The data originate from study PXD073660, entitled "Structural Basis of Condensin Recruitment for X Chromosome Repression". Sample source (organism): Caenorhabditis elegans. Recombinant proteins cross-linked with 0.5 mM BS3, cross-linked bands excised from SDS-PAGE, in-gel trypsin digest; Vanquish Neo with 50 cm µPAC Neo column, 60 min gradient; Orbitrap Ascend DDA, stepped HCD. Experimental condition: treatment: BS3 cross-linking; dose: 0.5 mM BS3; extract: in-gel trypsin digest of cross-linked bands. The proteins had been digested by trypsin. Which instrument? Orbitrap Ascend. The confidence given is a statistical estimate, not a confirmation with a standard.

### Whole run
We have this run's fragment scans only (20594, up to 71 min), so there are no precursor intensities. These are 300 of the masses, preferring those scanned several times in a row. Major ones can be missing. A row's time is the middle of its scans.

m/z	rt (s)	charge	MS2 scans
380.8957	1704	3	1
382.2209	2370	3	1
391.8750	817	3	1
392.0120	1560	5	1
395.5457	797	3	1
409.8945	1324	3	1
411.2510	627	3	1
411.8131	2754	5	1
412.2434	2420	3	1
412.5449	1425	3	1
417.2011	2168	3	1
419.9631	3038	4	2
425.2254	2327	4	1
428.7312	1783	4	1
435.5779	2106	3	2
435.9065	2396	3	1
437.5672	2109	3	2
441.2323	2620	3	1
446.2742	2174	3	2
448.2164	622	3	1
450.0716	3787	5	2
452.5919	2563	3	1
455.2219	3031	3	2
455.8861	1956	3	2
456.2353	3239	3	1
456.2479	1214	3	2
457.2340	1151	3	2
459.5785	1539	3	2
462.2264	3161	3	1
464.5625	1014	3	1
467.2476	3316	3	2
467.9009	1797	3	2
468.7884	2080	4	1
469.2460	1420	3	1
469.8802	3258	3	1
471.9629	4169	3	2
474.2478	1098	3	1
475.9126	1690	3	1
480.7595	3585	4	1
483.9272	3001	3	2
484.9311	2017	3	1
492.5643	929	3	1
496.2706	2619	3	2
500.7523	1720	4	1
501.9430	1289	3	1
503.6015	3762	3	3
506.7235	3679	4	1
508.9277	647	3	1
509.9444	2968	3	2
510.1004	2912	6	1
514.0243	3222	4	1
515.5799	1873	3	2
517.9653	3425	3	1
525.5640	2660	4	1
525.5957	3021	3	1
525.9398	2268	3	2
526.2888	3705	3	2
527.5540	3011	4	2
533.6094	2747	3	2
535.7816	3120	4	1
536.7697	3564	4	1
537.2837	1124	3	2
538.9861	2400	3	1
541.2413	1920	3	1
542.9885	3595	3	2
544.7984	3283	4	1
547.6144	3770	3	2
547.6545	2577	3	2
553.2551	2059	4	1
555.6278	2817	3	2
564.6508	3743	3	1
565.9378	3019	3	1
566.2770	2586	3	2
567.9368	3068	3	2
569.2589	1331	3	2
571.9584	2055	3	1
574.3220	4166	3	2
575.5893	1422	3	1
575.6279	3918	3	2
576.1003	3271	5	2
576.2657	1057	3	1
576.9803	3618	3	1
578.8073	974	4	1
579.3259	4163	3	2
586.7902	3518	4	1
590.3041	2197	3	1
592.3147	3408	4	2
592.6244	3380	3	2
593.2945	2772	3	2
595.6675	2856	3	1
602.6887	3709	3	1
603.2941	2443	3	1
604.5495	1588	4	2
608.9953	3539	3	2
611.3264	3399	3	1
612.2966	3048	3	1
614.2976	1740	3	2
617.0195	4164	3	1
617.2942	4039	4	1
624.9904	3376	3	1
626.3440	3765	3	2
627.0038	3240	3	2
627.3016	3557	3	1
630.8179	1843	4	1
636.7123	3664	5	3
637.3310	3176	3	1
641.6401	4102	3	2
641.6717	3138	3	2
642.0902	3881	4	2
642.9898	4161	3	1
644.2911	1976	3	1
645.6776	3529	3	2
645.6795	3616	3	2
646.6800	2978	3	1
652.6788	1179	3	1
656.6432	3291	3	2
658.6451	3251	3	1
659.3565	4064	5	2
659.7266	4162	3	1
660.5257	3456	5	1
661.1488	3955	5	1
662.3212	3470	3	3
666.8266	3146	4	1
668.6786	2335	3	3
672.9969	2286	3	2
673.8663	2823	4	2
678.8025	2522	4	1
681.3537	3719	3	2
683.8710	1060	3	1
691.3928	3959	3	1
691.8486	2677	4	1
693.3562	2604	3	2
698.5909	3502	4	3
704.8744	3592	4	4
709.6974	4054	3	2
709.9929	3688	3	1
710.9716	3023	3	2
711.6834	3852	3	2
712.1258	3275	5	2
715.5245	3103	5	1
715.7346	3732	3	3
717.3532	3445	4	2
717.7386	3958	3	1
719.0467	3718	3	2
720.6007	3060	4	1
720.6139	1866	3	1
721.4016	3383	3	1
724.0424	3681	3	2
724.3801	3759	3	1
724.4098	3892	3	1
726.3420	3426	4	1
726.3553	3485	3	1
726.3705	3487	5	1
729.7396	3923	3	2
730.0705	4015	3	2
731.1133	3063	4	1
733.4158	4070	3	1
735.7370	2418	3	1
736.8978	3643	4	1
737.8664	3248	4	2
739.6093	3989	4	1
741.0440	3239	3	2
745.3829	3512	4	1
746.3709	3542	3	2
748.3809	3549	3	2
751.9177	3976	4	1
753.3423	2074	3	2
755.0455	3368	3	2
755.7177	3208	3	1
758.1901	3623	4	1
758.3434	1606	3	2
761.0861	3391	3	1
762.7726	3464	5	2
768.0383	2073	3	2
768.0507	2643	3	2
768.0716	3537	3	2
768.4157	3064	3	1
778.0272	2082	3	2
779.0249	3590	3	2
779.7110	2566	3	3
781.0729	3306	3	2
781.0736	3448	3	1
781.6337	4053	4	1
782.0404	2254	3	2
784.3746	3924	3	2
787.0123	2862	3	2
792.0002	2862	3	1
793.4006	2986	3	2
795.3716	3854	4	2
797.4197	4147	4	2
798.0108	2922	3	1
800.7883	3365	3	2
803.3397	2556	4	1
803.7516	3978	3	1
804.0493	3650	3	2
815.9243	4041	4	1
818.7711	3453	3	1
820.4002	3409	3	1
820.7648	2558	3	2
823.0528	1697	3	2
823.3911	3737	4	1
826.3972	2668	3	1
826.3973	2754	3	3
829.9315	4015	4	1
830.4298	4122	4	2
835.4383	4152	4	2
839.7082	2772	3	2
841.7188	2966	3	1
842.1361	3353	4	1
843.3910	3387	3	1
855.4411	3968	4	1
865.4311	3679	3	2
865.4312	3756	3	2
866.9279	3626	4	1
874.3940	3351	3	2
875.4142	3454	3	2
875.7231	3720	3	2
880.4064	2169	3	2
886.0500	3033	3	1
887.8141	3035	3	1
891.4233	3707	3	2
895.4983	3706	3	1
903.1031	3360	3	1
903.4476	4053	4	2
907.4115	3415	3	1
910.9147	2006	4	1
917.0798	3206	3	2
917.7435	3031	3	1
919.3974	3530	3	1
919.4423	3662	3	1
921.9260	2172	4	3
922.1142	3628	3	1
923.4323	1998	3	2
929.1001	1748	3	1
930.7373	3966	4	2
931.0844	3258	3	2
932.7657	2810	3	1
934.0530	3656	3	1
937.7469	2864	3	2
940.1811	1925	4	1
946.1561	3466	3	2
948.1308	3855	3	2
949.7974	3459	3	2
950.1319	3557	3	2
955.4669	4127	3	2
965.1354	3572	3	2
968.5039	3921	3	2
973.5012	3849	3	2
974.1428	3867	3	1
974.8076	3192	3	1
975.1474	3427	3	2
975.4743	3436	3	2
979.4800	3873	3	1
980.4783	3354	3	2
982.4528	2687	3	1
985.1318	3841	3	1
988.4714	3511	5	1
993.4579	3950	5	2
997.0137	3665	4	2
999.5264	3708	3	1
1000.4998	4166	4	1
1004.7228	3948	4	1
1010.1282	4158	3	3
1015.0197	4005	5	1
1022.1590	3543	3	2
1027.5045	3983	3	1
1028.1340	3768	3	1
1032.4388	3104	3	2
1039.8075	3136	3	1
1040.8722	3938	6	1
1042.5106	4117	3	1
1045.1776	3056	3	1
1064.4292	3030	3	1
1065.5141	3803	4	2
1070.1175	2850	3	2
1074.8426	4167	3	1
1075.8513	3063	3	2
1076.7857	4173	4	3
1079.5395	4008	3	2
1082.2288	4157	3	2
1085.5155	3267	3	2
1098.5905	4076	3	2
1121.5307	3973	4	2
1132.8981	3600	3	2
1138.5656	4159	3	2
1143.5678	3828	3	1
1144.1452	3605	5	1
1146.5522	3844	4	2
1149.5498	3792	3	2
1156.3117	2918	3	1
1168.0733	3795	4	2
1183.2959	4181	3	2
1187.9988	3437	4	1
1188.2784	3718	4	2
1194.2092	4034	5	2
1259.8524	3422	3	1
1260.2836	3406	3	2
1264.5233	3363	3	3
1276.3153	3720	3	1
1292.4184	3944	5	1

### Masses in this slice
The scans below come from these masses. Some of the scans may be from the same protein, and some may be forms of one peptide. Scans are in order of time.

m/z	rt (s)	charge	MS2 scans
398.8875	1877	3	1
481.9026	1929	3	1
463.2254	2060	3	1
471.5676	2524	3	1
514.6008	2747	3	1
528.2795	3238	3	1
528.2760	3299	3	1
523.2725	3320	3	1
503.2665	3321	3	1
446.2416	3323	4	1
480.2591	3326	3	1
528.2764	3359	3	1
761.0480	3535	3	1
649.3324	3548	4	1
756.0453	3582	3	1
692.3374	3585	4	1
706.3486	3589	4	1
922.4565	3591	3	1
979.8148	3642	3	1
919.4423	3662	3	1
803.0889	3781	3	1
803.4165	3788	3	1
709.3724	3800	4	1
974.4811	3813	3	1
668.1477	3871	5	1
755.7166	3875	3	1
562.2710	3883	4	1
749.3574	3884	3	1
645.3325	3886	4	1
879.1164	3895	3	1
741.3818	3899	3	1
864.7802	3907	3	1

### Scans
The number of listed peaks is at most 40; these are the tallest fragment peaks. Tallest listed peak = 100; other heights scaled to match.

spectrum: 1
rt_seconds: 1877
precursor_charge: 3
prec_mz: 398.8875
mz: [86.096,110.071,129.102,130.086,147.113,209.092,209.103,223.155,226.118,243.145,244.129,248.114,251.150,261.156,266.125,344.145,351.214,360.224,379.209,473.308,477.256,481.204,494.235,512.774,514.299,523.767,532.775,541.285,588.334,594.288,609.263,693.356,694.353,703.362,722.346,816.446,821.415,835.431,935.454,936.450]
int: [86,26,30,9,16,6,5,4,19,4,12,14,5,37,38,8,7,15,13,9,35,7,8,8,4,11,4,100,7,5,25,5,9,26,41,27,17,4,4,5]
Fragment assignments: 147.113 -> y1; 261.156 -> y2; 360.224 -> y3; 473.308 -> y4; 588.334 -> y5; 703.362 -> y6; 816.446 -> y7; 477.256 -> y8++; 512.774 -> y9++; 541.285 -> y10++; 379.209 -> b4; 722.346 -> b7; 835.431 -> b8; 129.102 -> y1-H2O; 130.086 -> y1-NH3; 243.145 -> y2-H2O; 244.129 -> y2-NH3; 532.775 -> y10-NH3++; 351.214 -> a4; 694.353 -> a7; 209.103 -> int AH; 223.155 -> int HI-CO; 251.150 -> int HI; 266.125 -> int GAH; 344.145 -> int IDD; 481.204 -> int HIDD; 86.096 -> imm(L/I); 110.071 -> imm(H)
Possible peptides: {"IGAHIDDIVNK": "99%"}
Source protein: Condensin complex subunit dpy-26 (dpy-26, G5EGE9)

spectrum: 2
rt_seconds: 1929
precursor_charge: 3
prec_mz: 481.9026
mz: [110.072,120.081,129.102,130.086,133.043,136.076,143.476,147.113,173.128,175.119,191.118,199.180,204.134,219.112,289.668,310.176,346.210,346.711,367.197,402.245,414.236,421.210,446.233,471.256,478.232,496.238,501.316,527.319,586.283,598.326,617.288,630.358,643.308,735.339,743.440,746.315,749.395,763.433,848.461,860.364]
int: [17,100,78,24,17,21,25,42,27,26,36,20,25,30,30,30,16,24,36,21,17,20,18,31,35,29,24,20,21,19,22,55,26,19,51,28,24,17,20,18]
Fragment assignments: 147.113 -> y1; 310.176 -> y2; 496.238 -> y3; 643.308 -> y4; 414.236 -> b4; 527.319 -> b5; 129.102 -> y1-H2O; 130.086 -> y1-NH3; 478.232 -> y3-H2O; 120.081 -> imm(F); 133.043 -> imm(C(cam)); 136.076 -> imm(Y)
Possible peptides: {"KVGELNC[Carbamidomethyl]FE[Carbamidomethyl]YK": "35%", "KVGE[Carbamidomethyl]LNC[Carbamidomethyl]FEYK": "15%", "[Carbamidomethyl]-KVGELNC[Carbamidomethyl]FEYK": "10%", "K[Carbamidomethyl]VGELNC[Carbamidomethyl]FEYK": "5%"}
Localization is not certain.
Source protein: Condensin complex subunit dpy-26 (dpy-26, G5EGE9), if the peptide is right

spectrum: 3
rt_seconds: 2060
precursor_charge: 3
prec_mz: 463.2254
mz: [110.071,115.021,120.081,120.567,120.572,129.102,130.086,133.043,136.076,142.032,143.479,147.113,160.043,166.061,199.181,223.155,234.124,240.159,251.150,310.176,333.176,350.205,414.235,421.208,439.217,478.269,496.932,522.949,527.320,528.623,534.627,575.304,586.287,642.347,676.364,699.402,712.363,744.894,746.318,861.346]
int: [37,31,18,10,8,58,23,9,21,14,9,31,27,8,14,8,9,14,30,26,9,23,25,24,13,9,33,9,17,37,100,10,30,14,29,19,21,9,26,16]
Fragment assignments: 147.113 -> y1; 310.176 -> y2; 439.217 -> y3; 586.287 -> y4; 746.318 -> y5; 861.346 -> y6; 414.235 -> b4; 527.320 -> b5; 642.347 -> b6; 129.102 -> y1-H2O; 130.086 -> y1-NH3; 421.208 -> y3-H2O; 120.081 -> imm(F); 133.043 -> imm(C(cam)); 136.076 -> imm(Y)
Possible peptides: {"KVGELN[Deamidated]C[Carbamidomethyl]FEYK": "99%"}
Source protein: Condensin complex subunit dpy-26 (dpy-26, G5EGE9)

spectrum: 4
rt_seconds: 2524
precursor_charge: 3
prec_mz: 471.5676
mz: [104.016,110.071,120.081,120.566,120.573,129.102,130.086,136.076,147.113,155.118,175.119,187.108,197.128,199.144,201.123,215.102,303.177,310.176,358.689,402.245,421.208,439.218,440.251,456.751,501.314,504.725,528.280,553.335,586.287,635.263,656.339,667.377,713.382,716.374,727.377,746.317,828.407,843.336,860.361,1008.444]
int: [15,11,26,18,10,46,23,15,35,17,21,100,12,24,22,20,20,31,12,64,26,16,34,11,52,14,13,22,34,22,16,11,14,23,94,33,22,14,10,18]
Compared with scan 3, the neutral mass is about 25.03 Da heavier. Shared peaks include that scan's y1, y2, y3, y4 and y5. Moved by the same mass: scan 3's b6 to 667.377.
Fragment assignments: 147.113 -> y1; 310.176 -> y2; 439.218 -> y3; 586.287 -> y4; 746.317 -> y5; 860.361 -> y6; 155.118 -> b1; 440.251 -> b4; 553.335 -> b5; 667.377 -> b6; 129.102 -> y1-H2O; 130.086 -> y1-NH3; 421.208 -> y3-H2O; 843.336 -> y6-NH3; 120.081 -> imm(F); 136.076 -> imm(Y)
Possible peptides: {"[Delta:H(2)C(2)]-KVGELNC[Carbamidomethyl]FEYK": "90%"}
Source protein: Condensin complex subunit dpy-26 (dpy-26, G5EGE9)

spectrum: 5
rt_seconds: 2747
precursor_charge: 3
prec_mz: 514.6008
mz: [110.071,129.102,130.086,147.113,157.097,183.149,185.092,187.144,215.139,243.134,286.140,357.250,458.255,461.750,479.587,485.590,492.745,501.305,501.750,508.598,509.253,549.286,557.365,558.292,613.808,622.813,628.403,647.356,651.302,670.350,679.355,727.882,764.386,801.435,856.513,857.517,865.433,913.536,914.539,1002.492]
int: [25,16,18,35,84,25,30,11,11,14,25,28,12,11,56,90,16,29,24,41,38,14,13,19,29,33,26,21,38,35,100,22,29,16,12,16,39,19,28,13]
Fragment assignments: 147.113 -> y1; 651.302 -> y5; 764.386 -> y6; 865.433 -> y7; 1002.492 -> y8; 501.750 -> y8++; 558.292 -> y9++; 622.813 -> y10++; 679.355 -> y11++; 727.882 -> y12++; 485.590 -> y12+++; 185.092 -> b2; 129.102 -> y1-H2O; 130.086 -> y1-NH3; 801.435 -> y7-CH4SO; 492.745 -> y8-H2O++; 549.286 -> y9-H2O++; 613.808 -> y10-H2O++; 647.356 -> y11-CH4SO++; 670.350 -> y11-H2O++; 157.097 -> a2; 508.598 -> p-H2O+++; 187.144 -> int TI-CO; 215.139 -> int TI; 243.134 -> int LE; 110.071 -> imm(H)
Possible peptides: {"SPLEIHTIEDM[Oxidation]IK": "99%"}
Source protein: Condensin complex subunit dpy-26 (dpy-26, G5EGE9)

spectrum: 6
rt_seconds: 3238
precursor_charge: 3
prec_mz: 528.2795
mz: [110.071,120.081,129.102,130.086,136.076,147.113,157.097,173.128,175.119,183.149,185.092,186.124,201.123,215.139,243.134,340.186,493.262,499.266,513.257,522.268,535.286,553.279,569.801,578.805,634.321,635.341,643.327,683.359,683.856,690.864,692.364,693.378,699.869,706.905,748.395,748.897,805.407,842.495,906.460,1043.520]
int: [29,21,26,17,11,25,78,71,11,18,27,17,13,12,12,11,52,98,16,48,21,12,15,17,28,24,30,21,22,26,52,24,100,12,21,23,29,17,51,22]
Fragment assignments: 147.113 -> y1; 805.407 -> y6; 906.460 -> y7; 1043.520 -> y8; 522.268 -> y8++; 578.805 -> y9++; 643.327 -> y10++; 699.869 -> y11++; 748.395 -> y12++; 499.266 -> y12+++; 185.092 -> b2; 129.102 -> y1-H2O; 130.086 -> y1-NH3; 513.257 -> y8-H2O++; 569.801 -> y9-H2O++; 634.321 -> y10-H2O++; 690.864 -> y11-H2O++; 157.097 -> a2; 215.139 -> int TI; 243.134 -> int LE; 340.186 -> int PLE; 110.071 -> imm(H); 748.897 -> y12++ isotope
Possible peptides: {"SPLEIHTIED[Carbamidomethyl]MIK": "15%", "SPLEIHTIE[Carbamidomethyl]DMIK": "15%", "SPLEIHTIEDM[Carbamidomethyl]IK": "5%"}
Localization is not certain.
Source protein: Condensin complex subunit dpy-26 (dpy-26, G5EGE9), if the peptide is right

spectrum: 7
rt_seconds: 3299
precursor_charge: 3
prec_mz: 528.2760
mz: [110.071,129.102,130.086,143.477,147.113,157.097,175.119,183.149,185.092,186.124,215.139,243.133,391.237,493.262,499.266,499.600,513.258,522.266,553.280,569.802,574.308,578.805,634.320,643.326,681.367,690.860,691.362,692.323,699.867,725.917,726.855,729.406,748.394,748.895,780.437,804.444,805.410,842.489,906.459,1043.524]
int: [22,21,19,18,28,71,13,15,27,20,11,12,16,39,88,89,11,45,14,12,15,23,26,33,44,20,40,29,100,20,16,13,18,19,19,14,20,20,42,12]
Fragment assignments: 147.113 -> y1; 391.237 -> y3; 692.323 -> y5; 805.410 -> y6; 906.459 -> y7; 1043.524 -> y8; 522.266 -> y8++; 578.805 -> y9++; 643.326 -> y10++; 699.867 -> y11++; 748.394 -> y12++; 499.266 -> y12+++; 185.092 -> b2; 129.102 -> y1-H2O; 130.086 -> y1-NH3; 513.258 -> y8-H2O++; 569.802 -> y9-H2O++; 634.320 -> y10-H2O++; 690.860 -> y11-H2O++; 157.097 -> a2; 215.139 -> int TI; 243.133 -> int LE; 110.071 -> imm(H); 499.600 -> y12+++ isotope; 748.895 -> y12++ isotope
Possible peptides: {"SPLEIHTIED[Carbamidomethyl]MIK": "35%", "SPLEIHTIE[Carbamidomethyl]DMIK": "35%"}
Localization is not certain.
Source protein: Condensin complex subunit dpy-26 (dpy-26, G5EGE9), if the peptide is right

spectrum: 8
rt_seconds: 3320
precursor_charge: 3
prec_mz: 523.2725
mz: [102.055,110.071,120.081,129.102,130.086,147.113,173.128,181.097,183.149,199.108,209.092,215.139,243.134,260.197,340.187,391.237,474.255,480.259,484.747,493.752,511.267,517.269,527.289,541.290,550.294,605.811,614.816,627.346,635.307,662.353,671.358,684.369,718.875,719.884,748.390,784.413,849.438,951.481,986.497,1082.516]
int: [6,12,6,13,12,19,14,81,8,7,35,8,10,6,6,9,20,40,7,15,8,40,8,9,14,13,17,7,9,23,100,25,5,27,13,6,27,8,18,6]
Fragment assignments: 147.113 -> y1; 260.197 -> y2; 391.237 -> y3; 635.307 -> y5; 748.390 -> y6; 849.438 -> y7; 986.497 -> y8; 493.752 -> y8++; 550.294 -> y9++; 614.816 -> y10++; 671.358 -> y11++; 719.884 -> y12++; 480.259 -> y12+++; 340.187 -> b3; 129.102 -> y1-H2O; 130.086 -> y1-NH3; 484.747 -> y8-H2O++; 541.290 -> y9-H2O++; 605.811 -> y10-H2O++; 662.353 -> y11-H2O++; 209.092 -> b2-H2O; 102.055 -> a1; 199.108 -> a2; 517.269 -> p-H2O+++; 215.139 -> int TI; 243.134 -> int LE; 110.071 -> imm(H)
Possible peptides: {"[Acetyl]-SPLEIHTIEDMIK": "90%"}
Source protein: Condensin complex subunit dpy-26 (dpy-26, G5EGE9)

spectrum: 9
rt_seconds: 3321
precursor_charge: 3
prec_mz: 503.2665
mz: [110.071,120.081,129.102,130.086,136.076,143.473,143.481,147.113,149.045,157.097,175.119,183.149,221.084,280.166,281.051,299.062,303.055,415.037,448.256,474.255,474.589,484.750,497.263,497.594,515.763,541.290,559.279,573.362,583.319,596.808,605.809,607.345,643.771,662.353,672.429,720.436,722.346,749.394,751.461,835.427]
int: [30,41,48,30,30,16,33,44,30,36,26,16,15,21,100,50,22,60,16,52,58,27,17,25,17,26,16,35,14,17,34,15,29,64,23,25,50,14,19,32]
Fragment assignments: 147.113 -> y1; 484.750 -> y8++; 541.290 -> y9++; 605.809 -> y10++; 662.353 -> y11++; 474.255 -> y12+++; 559.279 -> b10++; 129.102 -> y1-H2O; 130.086 -> y1-NH3; 596.808 -> y10-H2O++; 280.166 -> b3-H2O; 157.097 -> a2; 497.263 -> p-H2O+++; 497.594 -> p-NH3+++; 110.071 -> imm(H); 474.589 -> y12+++ isotope
Possible peptides: {"SPLEIHT[Dehydrated]IEDMIK": "35%", "SPLEIHTIED[Dehydrated]MIK": "30%", "SPLEIHTIE[Dehydrated]DMIK": "20%"}
Localization is not certain.
Source protein: Condensin complex subunit dpy-26 (dpy-26, G5EGE9)

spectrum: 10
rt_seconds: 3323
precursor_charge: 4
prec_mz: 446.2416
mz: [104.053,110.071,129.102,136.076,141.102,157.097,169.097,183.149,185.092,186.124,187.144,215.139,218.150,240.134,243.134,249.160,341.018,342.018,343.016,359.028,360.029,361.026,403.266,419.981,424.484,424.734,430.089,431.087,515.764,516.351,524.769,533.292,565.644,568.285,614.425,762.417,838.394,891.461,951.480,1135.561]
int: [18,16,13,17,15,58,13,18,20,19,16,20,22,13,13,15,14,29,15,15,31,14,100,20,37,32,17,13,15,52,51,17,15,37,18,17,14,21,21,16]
Compared with scan 5, this peptide measures about 240.16 Da heavier. The peaks in common include that scan's b2. Shifted by that mass, divided by the ion's charge: scan 5's y5 to 891.461 (y7 here), y12+++ to 565.644 (y14+++ here).
Fragment assignments: 218.150 -> y2; 403.266 -> y3; 516.351 -> y4; 762.417 -> y6; 891.461 -> y7; 533.292 -> y13+++; 565.644 -> y14+++; 424.484 -> y14++++; 185.092 -> b2; 1135.561 -> b10; 568.285 -> b10++; 129.102 -> y1-H2O; 157.097 -> a2; 187.144 -> int TI-CO; 215.139 -> int TI; 243.134 -> int LE; 104.053 -> imm(M); 110.071 -> imm(H); 424.734 -> y14++++ isotope
Possible peptides: {"SPLEIHTIEDMIK[Carbamidomethyl]AK": "90%"}
Source protein: Condensin complex subunit dpy-26 (dpy-26, G5EGE9)

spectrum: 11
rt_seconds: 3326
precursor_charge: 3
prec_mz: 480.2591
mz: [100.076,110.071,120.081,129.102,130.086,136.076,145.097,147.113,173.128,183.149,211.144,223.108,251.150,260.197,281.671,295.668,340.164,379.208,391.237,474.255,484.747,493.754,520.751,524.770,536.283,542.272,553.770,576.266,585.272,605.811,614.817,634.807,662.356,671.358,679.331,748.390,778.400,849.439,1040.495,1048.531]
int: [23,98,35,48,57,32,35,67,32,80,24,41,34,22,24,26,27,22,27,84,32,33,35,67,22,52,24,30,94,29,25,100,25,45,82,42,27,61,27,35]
Relative to scan 8, this peptide measures about 129.04 Da lighter. Shared peaks include that scan's y1, y2, y3, y6, y7, y8++, y10++ and y11++. Shifted by that mass: scan 8's b3 to 211.144 (b2 here).
Fragment assignments: 147.113 -> y1; 260.197 -> y2; 391.237 -> y3; 748.390 -> y6; 849.439 -> y7; 493.754 -> y8++; 614.817 -> y10++; 671.358 -> y11++; 211.144 -> b2; 295.668 -> b5++; 1048.531 -> b9; 524.770 -> b9++; 129.102 -> y1-H2O; 130.086 -> y1-NH3; 484.747 -> y8-H2O++; 605.811 -> y10-H2O++; 662.356 -> y11-H2O++; 183.149 -> a2; 474.255 -> p-H2O+++; 251.150 -> int IH; 110.071 -> imm(H)
Possible peptides: {"PLEIHTIEDMIK": "99%"}
Source protein: Condensin complex subunit dpy-26 (dpy-26, G5EGE9)

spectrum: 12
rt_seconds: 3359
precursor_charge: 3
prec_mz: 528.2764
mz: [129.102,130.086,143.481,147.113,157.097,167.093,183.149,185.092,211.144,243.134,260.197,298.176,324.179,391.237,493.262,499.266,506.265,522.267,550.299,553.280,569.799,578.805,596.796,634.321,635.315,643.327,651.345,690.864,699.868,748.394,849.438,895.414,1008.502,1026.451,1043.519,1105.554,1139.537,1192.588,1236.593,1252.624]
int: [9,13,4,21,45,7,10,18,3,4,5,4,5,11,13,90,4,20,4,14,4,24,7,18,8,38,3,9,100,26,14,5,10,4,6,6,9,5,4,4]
Compared with scan 8, the neutral mass is about 15.01 Da heavier. The peaks in common include that scan's y1, y2, y3, y6 and y7.
Fragment assignments: 147.113 -> y1; 260.197 -> y2; 391.237 -> y3; 506.265 -> y4; 748.394 -> y6; 849.438 -> y7; 1043.519 -> y8; 522.267 -> y8++; 578.805 -> y9++; 643.327 -> y10++; 699.868 -> y11++; 499.266 -> y12+++; 185.092 -> b2; 298.176 -> b3; 1192.588 -> b10; 596.796 -> b10++; 129.102 -> y1-H2O; 130.086 -> y1-NH3; 569.799 -> y9-H2O++; 634.321 -> y10-H2O++; 690.864 -> y11-H2O++; 157.097 -> a2; 183.149 -> int PL-CO; 211.144 -> int PL; 243.134 -> int LE; 550.299 -> int LEIH[Carbamidomethyl]
Possible peptides: {"SPLEIH[Carbamidomethyl]TIEDMIK": "90%"}
Source protein: Condensin complex subunit dpy-26 (dpy-26, G5EGE9)

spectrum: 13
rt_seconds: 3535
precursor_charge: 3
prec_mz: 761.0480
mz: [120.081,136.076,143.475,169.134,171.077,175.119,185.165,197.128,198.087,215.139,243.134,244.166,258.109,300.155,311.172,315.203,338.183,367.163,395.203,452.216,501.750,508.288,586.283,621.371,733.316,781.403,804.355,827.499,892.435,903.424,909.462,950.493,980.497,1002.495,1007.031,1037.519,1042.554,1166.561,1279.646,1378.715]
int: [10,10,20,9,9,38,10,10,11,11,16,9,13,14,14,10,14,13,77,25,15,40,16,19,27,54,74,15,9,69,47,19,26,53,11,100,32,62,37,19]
Fragment assignments: 175.119 -> y1; 338.183 -> y2; 395.203 -> y3; 508.288 -> y4; 621.371 -> y5; 781.403 -> y6; 909.462 -> y7; 980.497 -> y8; 1037.519 -> y9; 1166.561 -> y10; 1279.646 -> y11; 1378.715 -> y12; 586.283 -> b5; 733.316 -> b6; 804.355 -> b7; 903.424 -> b8; 1002.495 -> b9; 892.435 -> y7-NH3; 198.087 -> b2-H2O; 311.172 -> b3-H2O; 215.139 -> int LE-CO; 243.134 -> int LE; 258.109 -> int QE; 300.155 -> int LEG; 136.076 -> imm(Y)
Possible peptides: {"[Carbamidomethyl]-ASIQEM[Oxidation]AVVLEGAQC[Carbamidomethyl]IIGYR": "35%"}
Source protein: Condensin complex subunit dpy-26 (dpy-26, G5EGE9), if the peptide is right

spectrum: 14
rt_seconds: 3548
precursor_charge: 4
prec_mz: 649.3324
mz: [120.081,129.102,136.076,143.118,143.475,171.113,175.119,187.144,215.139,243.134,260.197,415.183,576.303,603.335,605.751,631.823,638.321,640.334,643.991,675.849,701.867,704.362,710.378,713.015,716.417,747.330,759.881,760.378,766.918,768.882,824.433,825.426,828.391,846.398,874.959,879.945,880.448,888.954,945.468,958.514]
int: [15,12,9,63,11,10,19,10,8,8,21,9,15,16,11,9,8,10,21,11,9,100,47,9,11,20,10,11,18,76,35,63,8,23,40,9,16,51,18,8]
Fragment assignments: 175.119 -> y1; 576.303 -> y9++; 640.334 -> y10++; 675.849 -> y11++; 704.362 -> y12++; 768.882 -> y13++; 825.426 -> y14++; 874.959 -> y15++; 747.330 -> b7; 846.398 -> b8; 945.468 -> b9; 631.823 -> y10-NH3++; 759.881 -> y13-H2O++; 828.391 -> b8-H2O; 215.139 -> int LE-CO; 243.134 -> int LE; 136.076 -> imm(Y); 760.378 -> y13-H2O++ isotope
Possible peptides: {"ASIQEM[Oxidation]AVVLEGAQC[Carbamidomethyl]IIGYRVDR": "90%"}
Source protein: Condensin complex subunit dpy-26 (dpy-26, G5EGE9)
Probable co-eluting peptide: GIEDLGEKFNQLDLDLK (3+, m/z 649.67): 171.113 -> b2; 260.197 -> y2; 415.183 -> b4; 603.335 -> y5; 716.417 -> y6; 958.514 -> y8

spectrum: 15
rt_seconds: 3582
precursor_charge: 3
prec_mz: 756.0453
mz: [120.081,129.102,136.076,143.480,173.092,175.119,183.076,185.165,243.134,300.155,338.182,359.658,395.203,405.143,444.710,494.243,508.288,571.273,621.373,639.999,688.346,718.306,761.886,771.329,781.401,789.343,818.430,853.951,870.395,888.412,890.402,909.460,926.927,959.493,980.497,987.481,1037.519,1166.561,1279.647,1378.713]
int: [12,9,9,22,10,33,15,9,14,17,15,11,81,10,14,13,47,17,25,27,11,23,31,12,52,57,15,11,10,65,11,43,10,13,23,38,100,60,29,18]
Fragment assignments: 175.119 -> y1; 338.182 -> y2; 395.203 -> y3; 508.288 -> y4; 621.373 -> y5; 781.401 -> y6; 909.460 -> y7; 980.497 -> y8; 1037.519 -> y9; 1166.561 -> y10; 1279.647 -> y11; 1378.713 -> y12; 571.273 -> b5; 718.306 -> b6; 789.343 -> b7; 888.412 -> b8; 987.481 -> b9; 183.076 -> b2-H2O; 771.329 -> b7-H2O; 870.395 -> b8-H2O; 173.092 -> a2; 243.134 -> int LE; 300.155 -> int LEG; 405.143 -> int QEM[Oxidation]; 136.076 -> imm(Y)
Possible peptides: {"[Acetyl]-ASIQEM[Oxidation]AVVLEGAQC[Carbamidomethyl]IIGYR": "45%"}
Source protein: Condensin complex subunit dpy-26 (dpy-26, G5EGE9), if the peptide is right

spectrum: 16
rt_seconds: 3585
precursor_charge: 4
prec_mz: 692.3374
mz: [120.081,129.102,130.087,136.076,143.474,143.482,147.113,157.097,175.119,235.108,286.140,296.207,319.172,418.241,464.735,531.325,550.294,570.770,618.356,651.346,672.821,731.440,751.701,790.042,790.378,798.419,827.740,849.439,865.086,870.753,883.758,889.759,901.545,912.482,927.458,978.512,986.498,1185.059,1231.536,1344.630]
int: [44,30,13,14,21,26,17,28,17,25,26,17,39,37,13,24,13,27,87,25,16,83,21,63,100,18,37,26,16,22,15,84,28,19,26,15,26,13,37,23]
Against scan 8, the neutral mass is about 1198.52 Da heavier. Shared peaks include that scan's y1, y7, y8 and y9++.
Fragment assignments: 147.113 -> y1; 849.439 -> y7; 986.498 -> y8; 550.294 -> y9++; 751.701 -> y18+++; 790.042 -> y19+++; 827.740 -> y20+++; 870.753 -> y21+++; 889.759 -> y22+++; 157.097 -> b2; 286.140 -> b3; 130.087 -> y1-NH3; 129.102 -> a2; 120.081 -> imm(F); 136.076 -> imm(Y); 790.378 -> y19+++ isotope
Possible peptides: {"VGELN[Deamidated]C[Carbamidomethyl]FEYKSPLEIHTIEDMIK": "75%"}
Source protein: Condensin complex subunit dpy-26 (dpy-26, G5EGE9), if the peptide is right

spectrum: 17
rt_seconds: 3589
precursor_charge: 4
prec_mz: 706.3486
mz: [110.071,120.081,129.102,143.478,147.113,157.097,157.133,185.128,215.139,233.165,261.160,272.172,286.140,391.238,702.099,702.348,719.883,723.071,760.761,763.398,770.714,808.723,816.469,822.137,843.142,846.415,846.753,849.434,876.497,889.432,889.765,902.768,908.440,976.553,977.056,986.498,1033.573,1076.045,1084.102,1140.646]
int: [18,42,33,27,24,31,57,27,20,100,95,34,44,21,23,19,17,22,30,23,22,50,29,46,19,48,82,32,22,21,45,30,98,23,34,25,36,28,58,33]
Relative to scan 12, this peptide measures about 1239.56 Da heavier. Recurring here: scan 12's y1, y3 and y7.
Fragment assignments: 147.113 -> y1; 391.238 -> y3; 849.434 -> y7; 986.498 -> y8; 719.883 -> y12++; 763.398 -> y13++; 770.714 -> y18+++; 808.723 -> y19+++; 846.415 -> y20+++; 889.432 -> y21+++; 908.440 -> y22+++; 157.097 -> b2; 286.140 -> b3; 129.102 -> a2; 110.071 -> imm(H); 120.081 -> imm(F); 846.753 -> y20+++ isotope; 889.765 -> y21+++ isotope
Possible peptides: {"VGELNC[Carbamidomethyl]FEYK[Carbamidomethyl]SPLEIHTIEDMIK": "50%", "VGELNC[Carbamidomethyl]FE[Carbamidomethyl]YKSPLEIHTIEDMIK": "20%"}
Localization is not certain.
Source protein: Condensin complex subunit dpy-26 (dpy-26, G5EGE9), if the peptide is right

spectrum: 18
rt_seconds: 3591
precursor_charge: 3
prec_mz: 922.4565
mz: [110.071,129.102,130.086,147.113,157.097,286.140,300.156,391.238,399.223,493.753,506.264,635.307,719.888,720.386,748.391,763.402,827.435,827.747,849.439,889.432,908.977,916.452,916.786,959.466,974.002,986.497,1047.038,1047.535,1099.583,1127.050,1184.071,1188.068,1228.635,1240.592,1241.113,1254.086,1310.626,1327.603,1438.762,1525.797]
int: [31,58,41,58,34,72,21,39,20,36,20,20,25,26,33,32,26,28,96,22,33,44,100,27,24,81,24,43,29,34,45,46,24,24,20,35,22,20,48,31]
Relative to scan 12, the neutral mass is about 1182.54 Da heavier. Recurring here: that scan's y1, y3, y4, y6 and y7. Moved by the same mass, divided by the ion's charge: scan 12's b10++ to 1188.068 (b20++ here).
Fragment assignments: 147.113 -> y1; 391.238 -> y3; 506.264 -> y4; 635.307 -> y5; 748.391 -> y6; 849.439 -> y7; 986.497 -> y8; 493.753 -> y8++; 1099.583 -> y9; 1228.635 -> y10; 1438.762 -> y12; 719.888 -> y12++; 1525.797 -> y13; 763.402 -> y13++; 908.977 -> y15++; 1047.038 -> y17++; 1127.050 -> y18++; 1184.071 -> y19++; 889.432 -> y22+++; 157.097 -> b2; 286.140 -> b3; 399.223 -> b4; 1327.603 -> b11; 1188.068 -> b20++; 130.086 -> y1-NH3; 129.102 -> a2; 916.452 -> p-H2O+++; 916.786 -> p-NH3+++; 300.156 -> int GEL; 110.071 -> imm(H); 720.386 -> y12++ isotope; 1047.535 -> y17++ isotope
Possible peptides: {"VGELNC[Carbamidomethyl]FEYKSPLEIHTIEDMIK": "99%"}
Source protein: Condensin complex subunit dpy-26 (dpy-26, G5EGE9)

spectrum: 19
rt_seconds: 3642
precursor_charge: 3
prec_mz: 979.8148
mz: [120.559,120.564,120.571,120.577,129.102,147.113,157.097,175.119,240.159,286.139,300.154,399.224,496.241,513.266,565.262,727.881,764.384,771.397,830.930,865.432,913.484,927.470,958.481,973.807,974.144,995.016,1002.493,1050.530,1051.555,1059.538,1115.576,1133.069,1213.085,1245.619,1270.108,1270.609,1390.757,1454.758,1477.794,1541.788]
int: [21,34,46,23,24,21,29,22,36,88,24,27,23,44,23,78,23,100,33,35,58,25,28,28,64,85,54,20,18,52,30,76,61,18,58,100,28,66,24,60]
Fragment assignments: 147.113 -> y1; 764.384 -> y6; 865.432 -> y7; 1002.493 -> y8; 1115.576 -> y9; 1454.758 -> y12; 727.881 -> y12++; 1541.788 -> y13; 771.397 -> y13++; 129.102 -> y1-H2O; 1390.757 -> y12-CH4SO; 1477.794 -> y13-CH4SO; 958.481 -> p-CH4SO+++; 973.807 -> p-H2O+++; 974.144 -> p-NH3+++; 286.139 -> int VGE; 300.154 -> int GEL; 399.224 -> int VGEL
Possible peptides: {"KVGELNC[Carbamidomethyl]FEYK[Formyl]SPLEIHTIEDM[Oxidation]IK": "15%", "K[Formyl]VGELNC[Carbamidomethyl]FEYKSPLEIHTIEDM[Oxidation]IK": "15%", "[Formyl]-KVGELNC[Carbamidomethyl]FEYKSPLEIHTIEDM[Oxidation]IK": "10%"}
Localization is not certain.
Source protein: Condensin complex subunit dpy-26 (dpy-26, G5EGE9), if the peptide is right

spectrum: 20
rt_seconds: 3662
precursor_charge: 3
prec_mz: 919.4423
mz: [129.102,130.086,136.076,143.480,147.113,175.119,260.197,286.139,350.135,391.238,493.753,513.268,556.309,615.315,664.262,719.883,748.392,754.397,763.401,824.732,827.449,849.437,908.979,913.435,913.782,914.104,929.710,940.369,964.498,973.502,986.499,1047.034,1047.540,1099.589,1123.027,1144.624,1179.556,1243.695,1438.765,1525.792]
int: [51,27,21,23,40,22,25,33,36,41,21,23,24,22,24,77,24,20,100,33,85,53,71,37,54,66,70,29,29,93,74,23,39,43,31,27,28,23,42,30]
Relative to scan 18, the neutral mass is about 9.04 Da lighter. Recurring here: scan 18's y8++, y9, y12, y12++, y13, y13++, y15++ and y17++. Shifted by that mass, divided by the ion's charge: scan 18's y19++ to 1179.556.
Fragment assignments: 147.113 -> y1; 260.197 -> y2; 391.238 -> y3; 748.392 -> y6; 849.437 -> y7; 986.499 -> y8; 493.753 -> y8++; 1099.589 -> y9; 1438.765 -> y12; 719.883 -> y12++; 1525.792 -> y13; 763.401 -> y13++; 827.449 -> y14++; 908.979 -> y15++; 973.502 -> y16++; 1047.034 -> y17++; 1179.556 -> y19++; 286.139 -> b3; 513.268 -> b5; 664.262 -> b6; 940.369 -> b8; 130.086 -> y1-NH3; 754.397 -> y13-H2O++; 964.498 -> y16-H2O++; 129.102 -> a2; 913.435 -> p-H2O+++; 136.076 -> imm(Y); 1047.540 -> y17++ isotope
Possible peptides: {"VGELNC[Trioxidation]FEYKSPLEIHTIEDMIK": "90%"}
Source protein: Condensin complex subunit dpy-26 (dpy-26, G5EGE9)

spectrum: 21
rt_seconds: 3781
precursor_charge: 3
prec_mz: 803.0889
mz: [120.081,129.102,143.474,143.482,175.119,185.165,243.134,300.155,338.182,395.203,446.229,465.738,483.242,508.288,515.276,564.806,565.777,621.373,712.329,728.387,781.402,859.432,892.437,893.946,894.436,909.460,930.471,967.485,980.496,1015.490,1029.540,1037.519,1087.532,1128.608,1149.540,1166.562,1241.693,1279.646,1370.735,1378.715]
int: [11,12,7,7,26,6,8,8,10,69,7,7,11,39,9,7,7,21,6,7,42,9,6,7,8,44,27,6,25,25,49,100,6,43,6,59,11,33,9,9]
Fragment assignments: 175.119 -> y1; 338.182 -> y2; 395.203 -> y3; 508.288 -> y4; 621.373 -> y5; 781.402 -> y6; 909.460 -> y7; 980.496 -> y8; 1037.519 -> y9; 1166.562 -> y10; 1279.646 -> y11; 1378.715 -> y12; 728.387 -> b7; 859.432 -> b8; 930.471 -> b9; 465.738 -> b9++; 1029.540 -> b10; 515.276 -> b10++; 1128.608 -> b11; 564.806 -> b11++; 1241.693 -> b12; 1370.735 -> b13; 893.946 -> b17++; 892.437 -> y7-NH3; 1149.540 -> y10-NH3; 243.134 -> int LE; 300.155 -> int LEG
Possible peptides: {"AKASIQEMAVVLEGAQC[Carbamidomethyl]IIGYR": "99%"}
Source protein: Condensin complex subunit dpy-26 (dpy-26, G5EGE9)

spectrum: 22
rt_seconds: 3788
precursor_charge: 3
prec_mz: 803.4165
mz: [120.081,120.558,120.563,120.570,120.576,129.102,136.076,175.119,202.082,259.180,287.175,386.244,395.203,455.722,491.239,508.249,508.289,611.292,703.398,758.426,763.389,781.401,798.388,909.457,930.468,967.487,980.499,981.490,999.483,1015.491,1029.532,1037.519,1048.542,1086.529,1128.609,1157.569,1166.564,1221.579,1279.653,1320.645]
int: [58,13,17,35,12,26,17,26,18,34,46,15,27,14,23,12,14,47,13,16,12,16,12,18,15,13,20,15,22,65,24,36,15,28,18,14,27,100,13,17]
Fragment assignments: 175.119 -> y1; 395.203 -> y3; 508.289 -> y4; 781.401 -> y6; 909.457 -> y7; 980.499 -> y8; 1037.519 -> y9; 1166.564 -> y10; 1279.653 -> y11; 930.468 -> b9; 1029.532 -> b10; 1128.609 -> b11; 136.076 -> imm(Y)
Possible peptides: {"AKASIQEMAVVLEGAQC[Carbamidomethyl]IIGYR isolated at M+1": "90%"}
Source protein: Condensin complex subunit dpy-26 (dpy-26, G5EGE9)

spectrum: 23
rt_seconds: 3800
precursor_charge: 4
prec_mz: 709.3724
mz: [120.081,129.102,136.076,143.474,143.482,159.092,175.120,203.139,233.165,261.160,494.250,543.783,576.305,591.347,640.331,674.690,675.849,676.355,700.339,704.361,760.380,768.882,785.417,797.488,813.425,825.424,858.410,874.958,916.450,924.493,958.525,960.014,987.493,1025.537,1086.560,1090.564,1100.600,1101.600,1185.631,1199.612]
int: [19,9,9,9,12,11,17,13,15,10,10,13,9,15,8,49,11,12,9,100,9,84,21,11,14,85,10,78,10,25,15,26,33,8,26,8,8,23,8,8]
Fragment assignments: 175.120 -> y1; 576.305 -> y9++; 640.331 -> y10++; 675.849 -> y11++; 704.361 -> y12++; 768.882 -> y13++; 825.424 -> y14++; 874.958 -> y15++; 924.493 -> y16++; 960.014 -> y17++; 1025.537 -> y18++; 785.417 -> b7; 916.450 -> b8; 987.493 -> b9; 494.250 -> b9++; 1086.560 -> b10; 543.783 -> b10++; 1185.631 -> b11; 120.081 -> b2-H2O++; 136.076 -> imm(Y); 676.355 -> y11++ isotope
Possible peptides: {"AK[Carbamidomethyl]ASIQEMAVVLEGAQC[Carbamidomethyl]IIGYRVDR": "20%", "AKASIQE[Carbamidomethyl]MAVVLEGAQC[Carbamidomethyl]IIGYRVDR": "10%", "[Carbamidomethyl]-AKASIQEMAVVLEGAQC[Carbamidomethyl]IIGYRVDR": "5%"}
Localization is not certain.
Source protein: Condensin complex subunit dpy-26 (dpy-26, G5EGE9), if the peptide is right

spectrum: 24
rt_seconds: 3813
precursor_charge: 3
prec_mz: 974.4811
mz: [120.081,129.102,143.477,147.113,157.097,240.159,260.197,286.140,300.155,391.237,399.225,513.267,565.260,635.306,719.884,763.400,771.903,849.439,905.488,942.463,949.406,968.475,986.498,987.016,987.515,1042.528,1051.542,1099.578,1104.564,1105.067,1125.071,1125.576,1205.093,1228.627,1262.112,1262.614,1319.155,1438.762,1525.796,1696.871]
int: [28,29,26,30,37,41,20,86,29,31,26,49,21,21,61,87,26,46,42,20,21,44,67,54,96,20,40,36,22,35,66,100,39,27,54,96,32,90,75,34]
Compared with scan 18, this peptide measures about 156.07 Da heavier. Shared peaks include scan 18's y7, y8, y9, y10, y12, y12++, y13 and y13++.
Fragment assignments: 147.113 -> y1; 260.197 -> y2; 391.237 -> y3; 635.306 -> y5; 849.439 -> y7; 986.498 -> y8; 1099.578 -> y9; 1228.627 -> y10; 1438.762 -> y12; 719.884 -> y12++; 1525.796 -> y13; 763.400 -> y13++; 157.097 -> b1; 968.475 -> b16++; 129.102 -> a1; 286.140 -> int VGE; 300.155 -> int GEL; 399.225 -> int VGEL; 120.081 -> imm(F)
Possible peptides: {"[Formyl]-KVGELNC[Carbamidomethyl]FEYKSPLEIHTIEDMIK": "65%", "KVGELNC[Carbamidomethyl]FEYK[Formyl]SPLEIHTIEDMIK": "20%"}
Localization is not certain.
Source protein: Condensin complex subunit dpy-26 (dpy-26, G5EGE9)

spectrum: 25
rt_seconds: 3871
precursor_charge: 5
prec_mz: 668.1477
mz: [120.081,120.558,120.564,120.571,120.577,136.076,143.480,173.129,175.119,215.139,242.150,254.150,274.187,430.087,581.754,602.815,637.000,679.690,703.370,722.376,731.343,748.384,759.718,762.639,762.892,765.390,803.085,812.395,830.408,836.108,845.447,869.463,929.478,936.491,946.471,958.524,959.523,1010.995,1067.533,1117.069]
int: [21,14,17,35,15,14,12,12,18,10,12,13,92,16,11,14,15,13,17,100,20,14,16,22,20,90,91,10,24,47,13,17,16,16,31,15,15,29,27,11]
Fragment assignments: 175.119 -> y1; 274.187 -> y2; 637.000 -> y15+++; 679.690 -> y16+++; 703.370 -> y17+++; 722.376 -> y18+++; 765.390 -> y19+++; 803.085 -> y20+++; 836.108 -> y21+++; 936.491 -> y24+++; 731.343 -> b7; 830.408 -> b8; 929.478 -> b9; 254.150 -> b3-H2O; 812.395 -> b8-H2O; 242.150 -> int IQ; 136.076 -> imm(Y)
Possible peptides: {"ASIQEMAVVLEGAQC[Carbamidomethyl]IIGYRVDRLHHDVR isolated at M+1": "90%"}
Source protein: Condensin complex subunit dpy-26 (dpy-26, G5EGE9)

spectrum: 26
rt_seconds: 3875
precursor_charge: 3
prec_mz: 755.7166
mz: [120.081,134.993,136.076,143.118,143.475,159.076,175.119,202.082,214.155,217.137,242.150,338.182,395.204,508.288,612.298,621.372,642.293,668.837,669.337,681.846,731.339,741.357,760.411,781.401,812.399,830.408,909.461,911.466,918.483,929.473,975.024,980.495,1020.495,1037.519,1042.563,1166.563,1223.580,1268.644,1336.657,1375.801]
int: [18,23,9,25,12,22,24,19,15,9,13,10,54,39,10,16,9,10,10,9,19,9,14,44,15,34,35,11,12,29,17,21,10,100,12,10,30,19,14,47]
Against scan 21, the neutral mass is about 142.12 Da lighter. Shared peaks include that scan's y2, y3, y4, y5, y6, y7, y8 and y9.
Fragment assignments: 175.119 -> y1; 338.182 -> y2; 395.204 -> y3; 508.288 -> y4; 621.372 -> y5; 781.401 -> y6; 909.461 -> y7; 980.495 -> y8; 1037.519 -> y9; 1223.580 -> y10; 612.298 -> y10++; 1336.657 -> y11; 668.837 -> y11++; 159.076 -> b2; 731.339 -> b7; 830.408 -> b8; 929.473 -> b9; 1042.563 -> b10; 1020.495 -> y9-NH3; 642.293 -> b6-H2O; 812.399 -> b8-H2O; 911.466 -> b9-H2O; 214.155 -> int IQ-CO; 242.150 -> int IQ; 136.076 -> imm(Y); 669.337 -> y11++ isotope
Possible peptides: {"ASIQEMAVVLE[Carbamidomethyl]GAQC[Carbamidomethyl]IIGYR": "90%"}
Source protein: Condensin complex subunit dpy-26 (dpy-26, G5EGE9)

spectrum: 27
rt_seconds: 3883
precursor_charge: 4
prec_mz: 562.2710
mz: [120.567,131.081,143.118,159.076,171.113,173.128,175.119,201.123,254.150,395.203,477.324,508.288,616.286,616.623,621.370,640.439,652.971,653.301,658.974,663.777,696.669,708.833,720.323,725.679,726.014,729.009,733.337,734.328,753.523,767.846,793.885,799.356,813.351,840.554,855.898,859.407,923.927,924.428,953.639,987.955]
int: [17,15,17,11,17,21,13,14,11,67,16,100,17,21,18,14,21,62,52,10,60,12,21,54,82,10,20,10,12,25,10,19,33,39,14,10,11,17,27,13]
Compared with scan 26, the neutral mass is about 19.07 Da lighter. Recurring here: that scan's b2, y1, y3, y4 and y5.
Fragment assignments: 175.119 -> y1; 395.203 -> y3; 508.288 -> y4; 621.370 -> y5; 708.833 -> y12++; 793.885 -> y14++; 859.407 -> y15++; 923.927 -> y16++; 987.955 -> y17++; 159.076 -> b2; 254.150 -> b3-H2O; 131.081 -> a2; 924.428 -> y16++ isotope
Possible peptides: {"ASIQEMAVVLEGAQC[Carbamidomethyl]IIGYR and a calcium ion in place of two protons (+37.947 Da), position not fixed by the fragments": "90%"}
Source protein: Condensin complex subunit dpy-26 (dpy-26, G5EGE9)

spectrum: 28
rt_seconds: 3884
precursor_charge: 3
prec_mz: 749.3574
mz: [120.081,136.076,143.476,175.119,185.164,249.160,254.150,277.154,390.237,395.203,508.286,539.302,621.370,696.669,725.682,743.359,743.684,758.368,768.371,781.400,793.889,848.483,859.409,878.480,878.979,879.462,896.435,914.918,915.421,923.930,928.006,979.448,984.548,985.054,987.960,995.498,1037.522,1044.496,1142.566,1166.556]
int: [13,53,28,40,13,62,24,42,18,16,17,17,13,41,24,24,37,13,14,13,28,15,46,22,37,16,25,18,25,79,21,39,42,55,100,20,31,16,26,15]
Same neutral mass as scan 27, in a different charge state and at about the same time. Recurring here: that scan's y1, y3, y4, y5, y14++, y15++, y16++ and y17++.
Fragment assignments: 175.119 -> y1; 395.203 -> y3; 508.286 -> y4; 621.370 -> y5; 781.400 -> y6; 1037.522 -> y9; 758.368 -> y13++; 793.889 -> y14++; 859.409 -> y15++; 923.930 -> y16++; 987.960 -> y17++; 1044.496 -> y18++; 696.669 -> y18+++; 725.682 -> y19+++; 914.918 -> y16-H2O++; 915.421 -> y16-NH3++; 979.448 -> y17-NH3++; 254.150 -> b3-H2O; 743.359 -> p-H2O+++; 743.684 -> p-NH3+++; 136.076 -> imm(Y)
Possible peptides: {"ASIQEMAVVLEGAQC[Carbamidomethyl]IIGYR with a calcium ion in place of two protons (+37.947 Da); the site is not settled": "90%"}
Source protein: Condensin complex subunit dpy-26 (dpy-26, G5EGE9)

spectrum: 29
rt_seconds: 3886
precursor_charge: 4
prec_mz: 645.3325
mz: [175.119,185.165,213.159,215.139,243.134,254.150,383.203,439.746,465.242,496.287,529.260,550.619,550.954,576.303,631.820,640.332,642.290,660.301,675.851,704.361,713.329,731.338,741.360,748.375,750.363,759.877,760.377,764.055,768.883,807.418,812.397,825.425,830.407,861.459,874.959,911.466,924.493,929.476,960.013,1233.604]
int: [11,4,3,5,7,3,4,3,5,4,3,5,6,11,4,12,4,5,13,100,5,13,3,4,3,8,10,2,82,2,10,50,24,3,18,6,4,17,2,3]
Compared with scan 14, this peptide measures about 16.00 Da lighter. The peaks in common include that scan's y1, y9++, y10++, y11++, y12++, y13++, y14++ and y15++. Moved by the same mass: scan 14's b7 to 731.338, b8 to 830.407, b9 to 929.476.
Fragment assignments: 175.119 -> y1; 383.203 -> y6++; 439.746 -> y7++; 496.287 -> y8++; 576.303 -> y9++; 640.332 -> y10++; 675.851 -> y11++; 704.361 -> y12++; 768.883 -> y13++; 825.425 -> y14++; 550.619 -> y14+++; 874.959 -> y15++; 924.493 -> y16++; 960.013 -> y17++; 807.418 -> y21+++; 529.260 -> b5; 660.301 -> b6; 731.338 -> b7; 830.407 -> b8; 929.476 -> b9; 748.375 -> y6-NH3; 861.459 -> y7-NH3; 631.820 -> y10-NH3++; 759.877 -> y13-H2O++; 254.150 -> b3-H2O; 642.290 -> b6-H2O; 713.329 -> b7-H2O; 812.397 -> b8-H2O; 911.466 -> b9-H2O; 185.165 -> int VL-CO; 213.159 -> int VL; 215.139 -> int LE-CO; 243.134 -> int LE; 550.954 -> y14+++ isotope; 760.377 -> y13-H2O++ isotope
Possible peptides: {"ASIQEMAVVLEGAQC[Carbamidomethyl]IIGYRVDR": "99%"}
Source protein: Condensin complex subunit dpy-26 (dpy-26, G5EGE9)

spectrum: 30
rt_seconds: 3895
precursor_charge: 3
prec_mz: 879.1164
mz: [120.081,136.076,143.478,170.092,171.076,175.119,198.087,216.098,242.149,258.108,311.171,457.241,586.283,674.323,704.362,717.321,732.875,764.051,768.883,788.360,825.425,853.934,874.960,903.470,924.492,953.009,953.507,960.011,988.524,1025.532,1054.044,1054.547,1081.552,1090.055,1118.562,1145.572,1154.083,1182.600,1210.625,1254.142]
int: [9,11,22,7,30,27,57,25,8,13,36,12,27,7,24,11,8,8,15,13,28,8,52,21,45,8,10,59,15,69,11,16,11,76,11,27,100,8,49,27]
Compared with scan 29, the neutral mass is about 57.03 Da heavier. Recurring here: that scan's y1, y12++, y13++, y14++, y15++, y16++ and y17++. Shifted by that mass: scan 29's b5 to 586.283, b6 to 717.321, b7 to 788.360.
Fragment assignments: 175.119 -> y1; 704.362 -> y12++; 768.883 -> y13++; 825.425 -> y14++; 874.960 -> y15++; 924.492 -> y16++; 960.011 -> y17++; 1025.532 -> y18++; 1090.055 -> y19++; 1154.083 -> y20++; 1210.625 -> y21++; 1254.142 -> y22++; 216.098 -> b2; 457.241 -> b4; 586.283 -> b5; 717.321 -> b6; 788.360 -> b7; 1145.572 -> y20-NH3++; 198.087 -> b2-H2O; 311.171 -> b3-H2O; 242.149 -> int IQ; 258.108 -> int QE; 136.076 -> imm(Y)
Possible peptides: {"[Carbamidomethyl]-ASIQEMAVVLEGAQC[Carbamidomethyl]IIGYRVDR": "90%"}
Source protein: Condensin complex subunit dpy-26 (dpy-26, G5EGE9)

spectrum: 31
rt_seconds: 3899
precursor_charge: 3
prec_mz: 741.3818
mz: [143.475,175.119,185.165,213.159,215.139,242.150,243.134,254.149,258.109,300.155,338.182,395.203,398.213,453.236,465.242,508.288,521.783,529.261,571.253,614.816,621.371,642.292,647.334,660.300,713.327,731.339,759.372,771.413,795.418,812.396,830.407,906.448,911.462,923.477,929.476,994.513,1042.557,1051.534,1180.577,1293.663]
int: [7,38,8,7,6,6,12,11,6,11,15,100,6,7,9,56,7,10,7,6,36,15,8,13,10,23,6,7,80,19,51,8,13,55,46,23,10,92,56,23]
Relative to scan 26, the neutral mass is about 43.00 Da lighter. The peaks in common include that scan's b8, b9, b10, y1, y2, y3, y4 and y5. Moved by the same mass, divided by the ion's charge: scan 26's y9 to 994.513 (y8 here), y10 to 1180.577, y11 to 1293.663, y11++ to 647.334.
Fragment assignments: 175.119 -> y1; 338.182 -> y2; 395.203 -> y3; 508.288 -> y4; 621.371 -> y5; 795.418 -> y6; 398.213 -> y6++; 923.477 -> y7; 994.513 -> y8; 1051.534 -> y9; 1180.577 -> y10; 1293.663 -> y11; 647.334 -> y11++; 529.261 -> b5; 660.300 -> b6; 731.339 -> b7; 830.407 -> b8; 929.476 -> b9; 1042.557 -> b10; 906.448 -> y7-NH3; 254.149 -> b3-H2O; 642.292 -> b6-H2O; 713.327 -> b7-H2O; 812.396 -> b8-H2O; 911.462 -> b9-H2O; 185.165 -> int VL-CO; 213.159 -> int VL; 215.139 -> int LE-CO; 242.150 -> int IQ; 243.134 -> int LE; 258.109 -> int QE; 300.155 -> int LEG
Possible peptides: {"ASIQEMAVVLEGAQC[Propionamide]IIGYR": "90%"}
Source protein: Condensin complex subunit dpy-26 (dpy-26, G5EGE9)

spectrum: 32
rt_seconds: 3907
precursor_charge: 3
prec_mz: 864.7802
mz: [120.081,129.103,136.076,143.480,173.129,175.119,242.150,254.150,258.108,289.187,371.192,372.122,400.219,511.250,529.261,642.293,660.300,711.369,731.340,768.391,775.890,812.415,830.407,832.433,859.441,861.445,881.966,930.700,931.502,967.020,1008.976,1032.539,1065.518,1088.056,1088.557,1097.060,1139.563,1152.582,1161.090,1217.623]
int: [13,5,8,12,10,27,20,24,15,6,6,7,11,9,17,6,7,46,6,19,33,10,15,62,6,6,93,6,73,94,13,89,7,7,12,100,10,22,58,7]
Against scan 29, the neutral mass is about 14.02 Da heavier. Recurring here: that scan's b5, b6, b7, b8 and y1. Shifted by that mass, divided by the ion's charge: scan 29's y12++ to 711.369, y13++ to 775.890, y14++ to 832.433, y15++ to 881.966, y16++ to 931.502.
Fragment assignments: 175.119 -> y1; 711.369 -> y12++; 775.890 -> y13++; 832.433 -> y14++; 881.966 -> y15++; 931.502 -> y16++; 967.020 -> y17++; 1032.539 -> y18++; 1097.060 -> y19++; 1161.090 -> y20++; 1217.623 -> y21++; 400.219 -> b4; 529.261 -> b5; 660.300 -> b6; 731.340 -> b7; 830.407 -> b8; 1088.056 -> y19-H2O++; 1088.557 -> y19-NH3++; 1152.582 -> y20-NH3++; 254.150 -> b3-H2O; 511.250 -> b5-H2O; 642.293 -> b6-H2O; 242.150 -> int IQ; 258.108 -> int QE; 371.192 -> int IQE; 136.076 -> imm(Y)
Possible peptides: {"ASIQEMAVVLEGAQC[Propionamide]IIGYRVDR": "65%"}
Source protein: Condensin complex subunit dpy-26 (dpy-26, G5EGE9), if the peptide is right

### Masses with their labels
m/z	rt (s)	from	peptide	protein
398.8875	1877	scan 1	IGAHIDDIVNK	dpy-26
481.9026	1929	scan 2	KVGELNC[Carbamidomethyl]FE[Carbamidomethyl]YK (only a guess)	dpy-26, if the peptide is right
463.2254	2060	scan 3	KVGELN[Deamidated]C[Carbamidomethyl]FEYK	dpy-26
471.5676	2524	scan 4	[Delta:H(2)C(2)]-KVGELNC[Carbamidomethyl]FEYK	dpy-26
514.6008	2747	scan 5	SPLEIHTIEDM[Oxidation]IK	dpy-26
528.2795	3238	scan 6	SPLEIHTIED[Carbamidomethyl]MIK (only a guess)	dpy-26, if the peptide is right
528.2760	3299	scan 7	SPLEIHTIED[Carbamidomethyl]MIK (only a guess)	dpy-26, if the peptide is right
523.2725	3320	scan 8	[Acetyl]-SPLEIHTIEDMIK	dpy-26
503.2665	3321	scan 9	SPLEIHT[Dehydrated]IEDMIK (site uncertain)	dpy-26
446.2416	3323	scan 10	SPLEIHTIEDMIK[Carbamidomethyl]AK	dpy-26
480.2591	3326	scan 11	PLEIHTIEDMIK	dpy-26
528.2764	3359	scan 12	SPLEIH[Carbamidomethyl]TIEDMIK	dpy-26
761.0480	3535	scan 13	[Carbamidomethyl]-ASIQEM[Oxidation]AVVLEGAQC[Carbamidomethyl]IIGYR (only a guess)	dpy-26, if the peptide is right
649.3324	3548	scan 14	ASIQEM[Oxidation]AVVLEGAQC[Carbamidomethyl]IIGYRVDR	dpy-26
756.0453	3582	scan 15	[Acetyl]-ASIQEM[Oxidation]AVVLEGAQC[Carbamidomethyl]IIGYR (only a guess)	dpy-26, if the peptide is right
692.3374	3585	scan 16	VGELN[Deamidated]C[Carbamidomethyl]FEYKSPLEIHTIEDMIK (uncertain)	dpy-26, if the peptide is right
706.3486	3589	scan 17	VGELNC[Carbamidomethyl]FEYK[Carbamidomethyl]SPLEIHTIEDMIK (uncertain)	dpy-26, if the peptide is right
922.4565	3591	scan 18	VGELNC[Carbamidomethyl]FEYKSPLEIHTIEDMIK	dpy-26
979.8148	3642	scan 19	KVGELNC[Carbamidomethyl]FEYK[Formyl]SPLEIHTIEDM[Oxidation]IK (only a guess)	dpy-26, if the peptide is right
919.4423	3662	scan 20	VGELNC[Trioxidation]FEYKSPLEIHTIEDMIK	dpy-26
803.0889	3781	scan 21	AKASIQEMAVVLEGAQC[Carbamidomethyl]IIGYR	dpy-26
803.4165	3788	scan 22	AKASIQEMAVVLEGAQC[Carbamidomethyl]IIGYR isolated at M+1	dpy-26
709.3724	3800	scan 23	AK[Carbamidomethyl]ASIQEMAVVLEGAQC[Carbamidomethyl]IIGYRVDR (only a guess)	dpy-26, if the peptide is right
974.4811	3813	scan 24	[Formyl]-KVGELNC[Carbamidomethyl]FEYKSPLEIHTIEDMIK (site uncertain)	dpy-26
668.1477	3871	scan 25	ASIQEMAVVLEGAQC[Carbamidomethyl]IIGYRVDRLHHDVR isolated at M+1	dpy-26
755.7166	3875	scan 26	ASIQEMAVVLE[Carbamidomethyl]GAQC[Carbamidomethyl]IIGYR	dpy-26
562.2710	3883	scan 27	ASIQEMAVVLEGAQC[Carbamidomethyl]IIGYR plus a calcium ion in place of two protons (+37.947 Da), site not determined	dpy-26
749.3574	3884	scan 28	ASIQEMAVVLEGAQC[Carbamidomethyl]IIGYR, carrying a calcium ion in place of two protons (+37.947 Da) at an undetermined site	dpy-26
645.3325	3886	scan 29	ASIQEMAVVLEGAQC[Carbamidomethyl]IIGYRVDR	dpy-26
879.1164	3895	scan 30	[Carbamidomethyl]-ASIQEMAVVLEGAQC[Carbamidomethyl]IIGYRVDR	dpy-26
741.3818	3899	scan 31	ASIQEMAVVLEGAQC[Propionamide]IIGYR	dpy-26
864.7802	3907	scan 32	ASIQEMAVVLEGAQC[Propionamide]IIGYRVDR (uncertain)	dpy-26, if the peptide is right

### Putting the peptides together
- Scans 1, 3, 4, 5, 8, 9, 10, 11, 12, 14, 18, 20, 21, 22, 24, 25, 26, 27, 28, 29, 30 and 31: 11 peptides of Condensin complex subunit dpy-26 (dpy-26, G5EGE9). These scans cover residues 54-64 and 66-120 of its 1263 residues. Scans 2, 6, 7, 13, 15, 16, 17, 19, 23 and 32 may belong here too.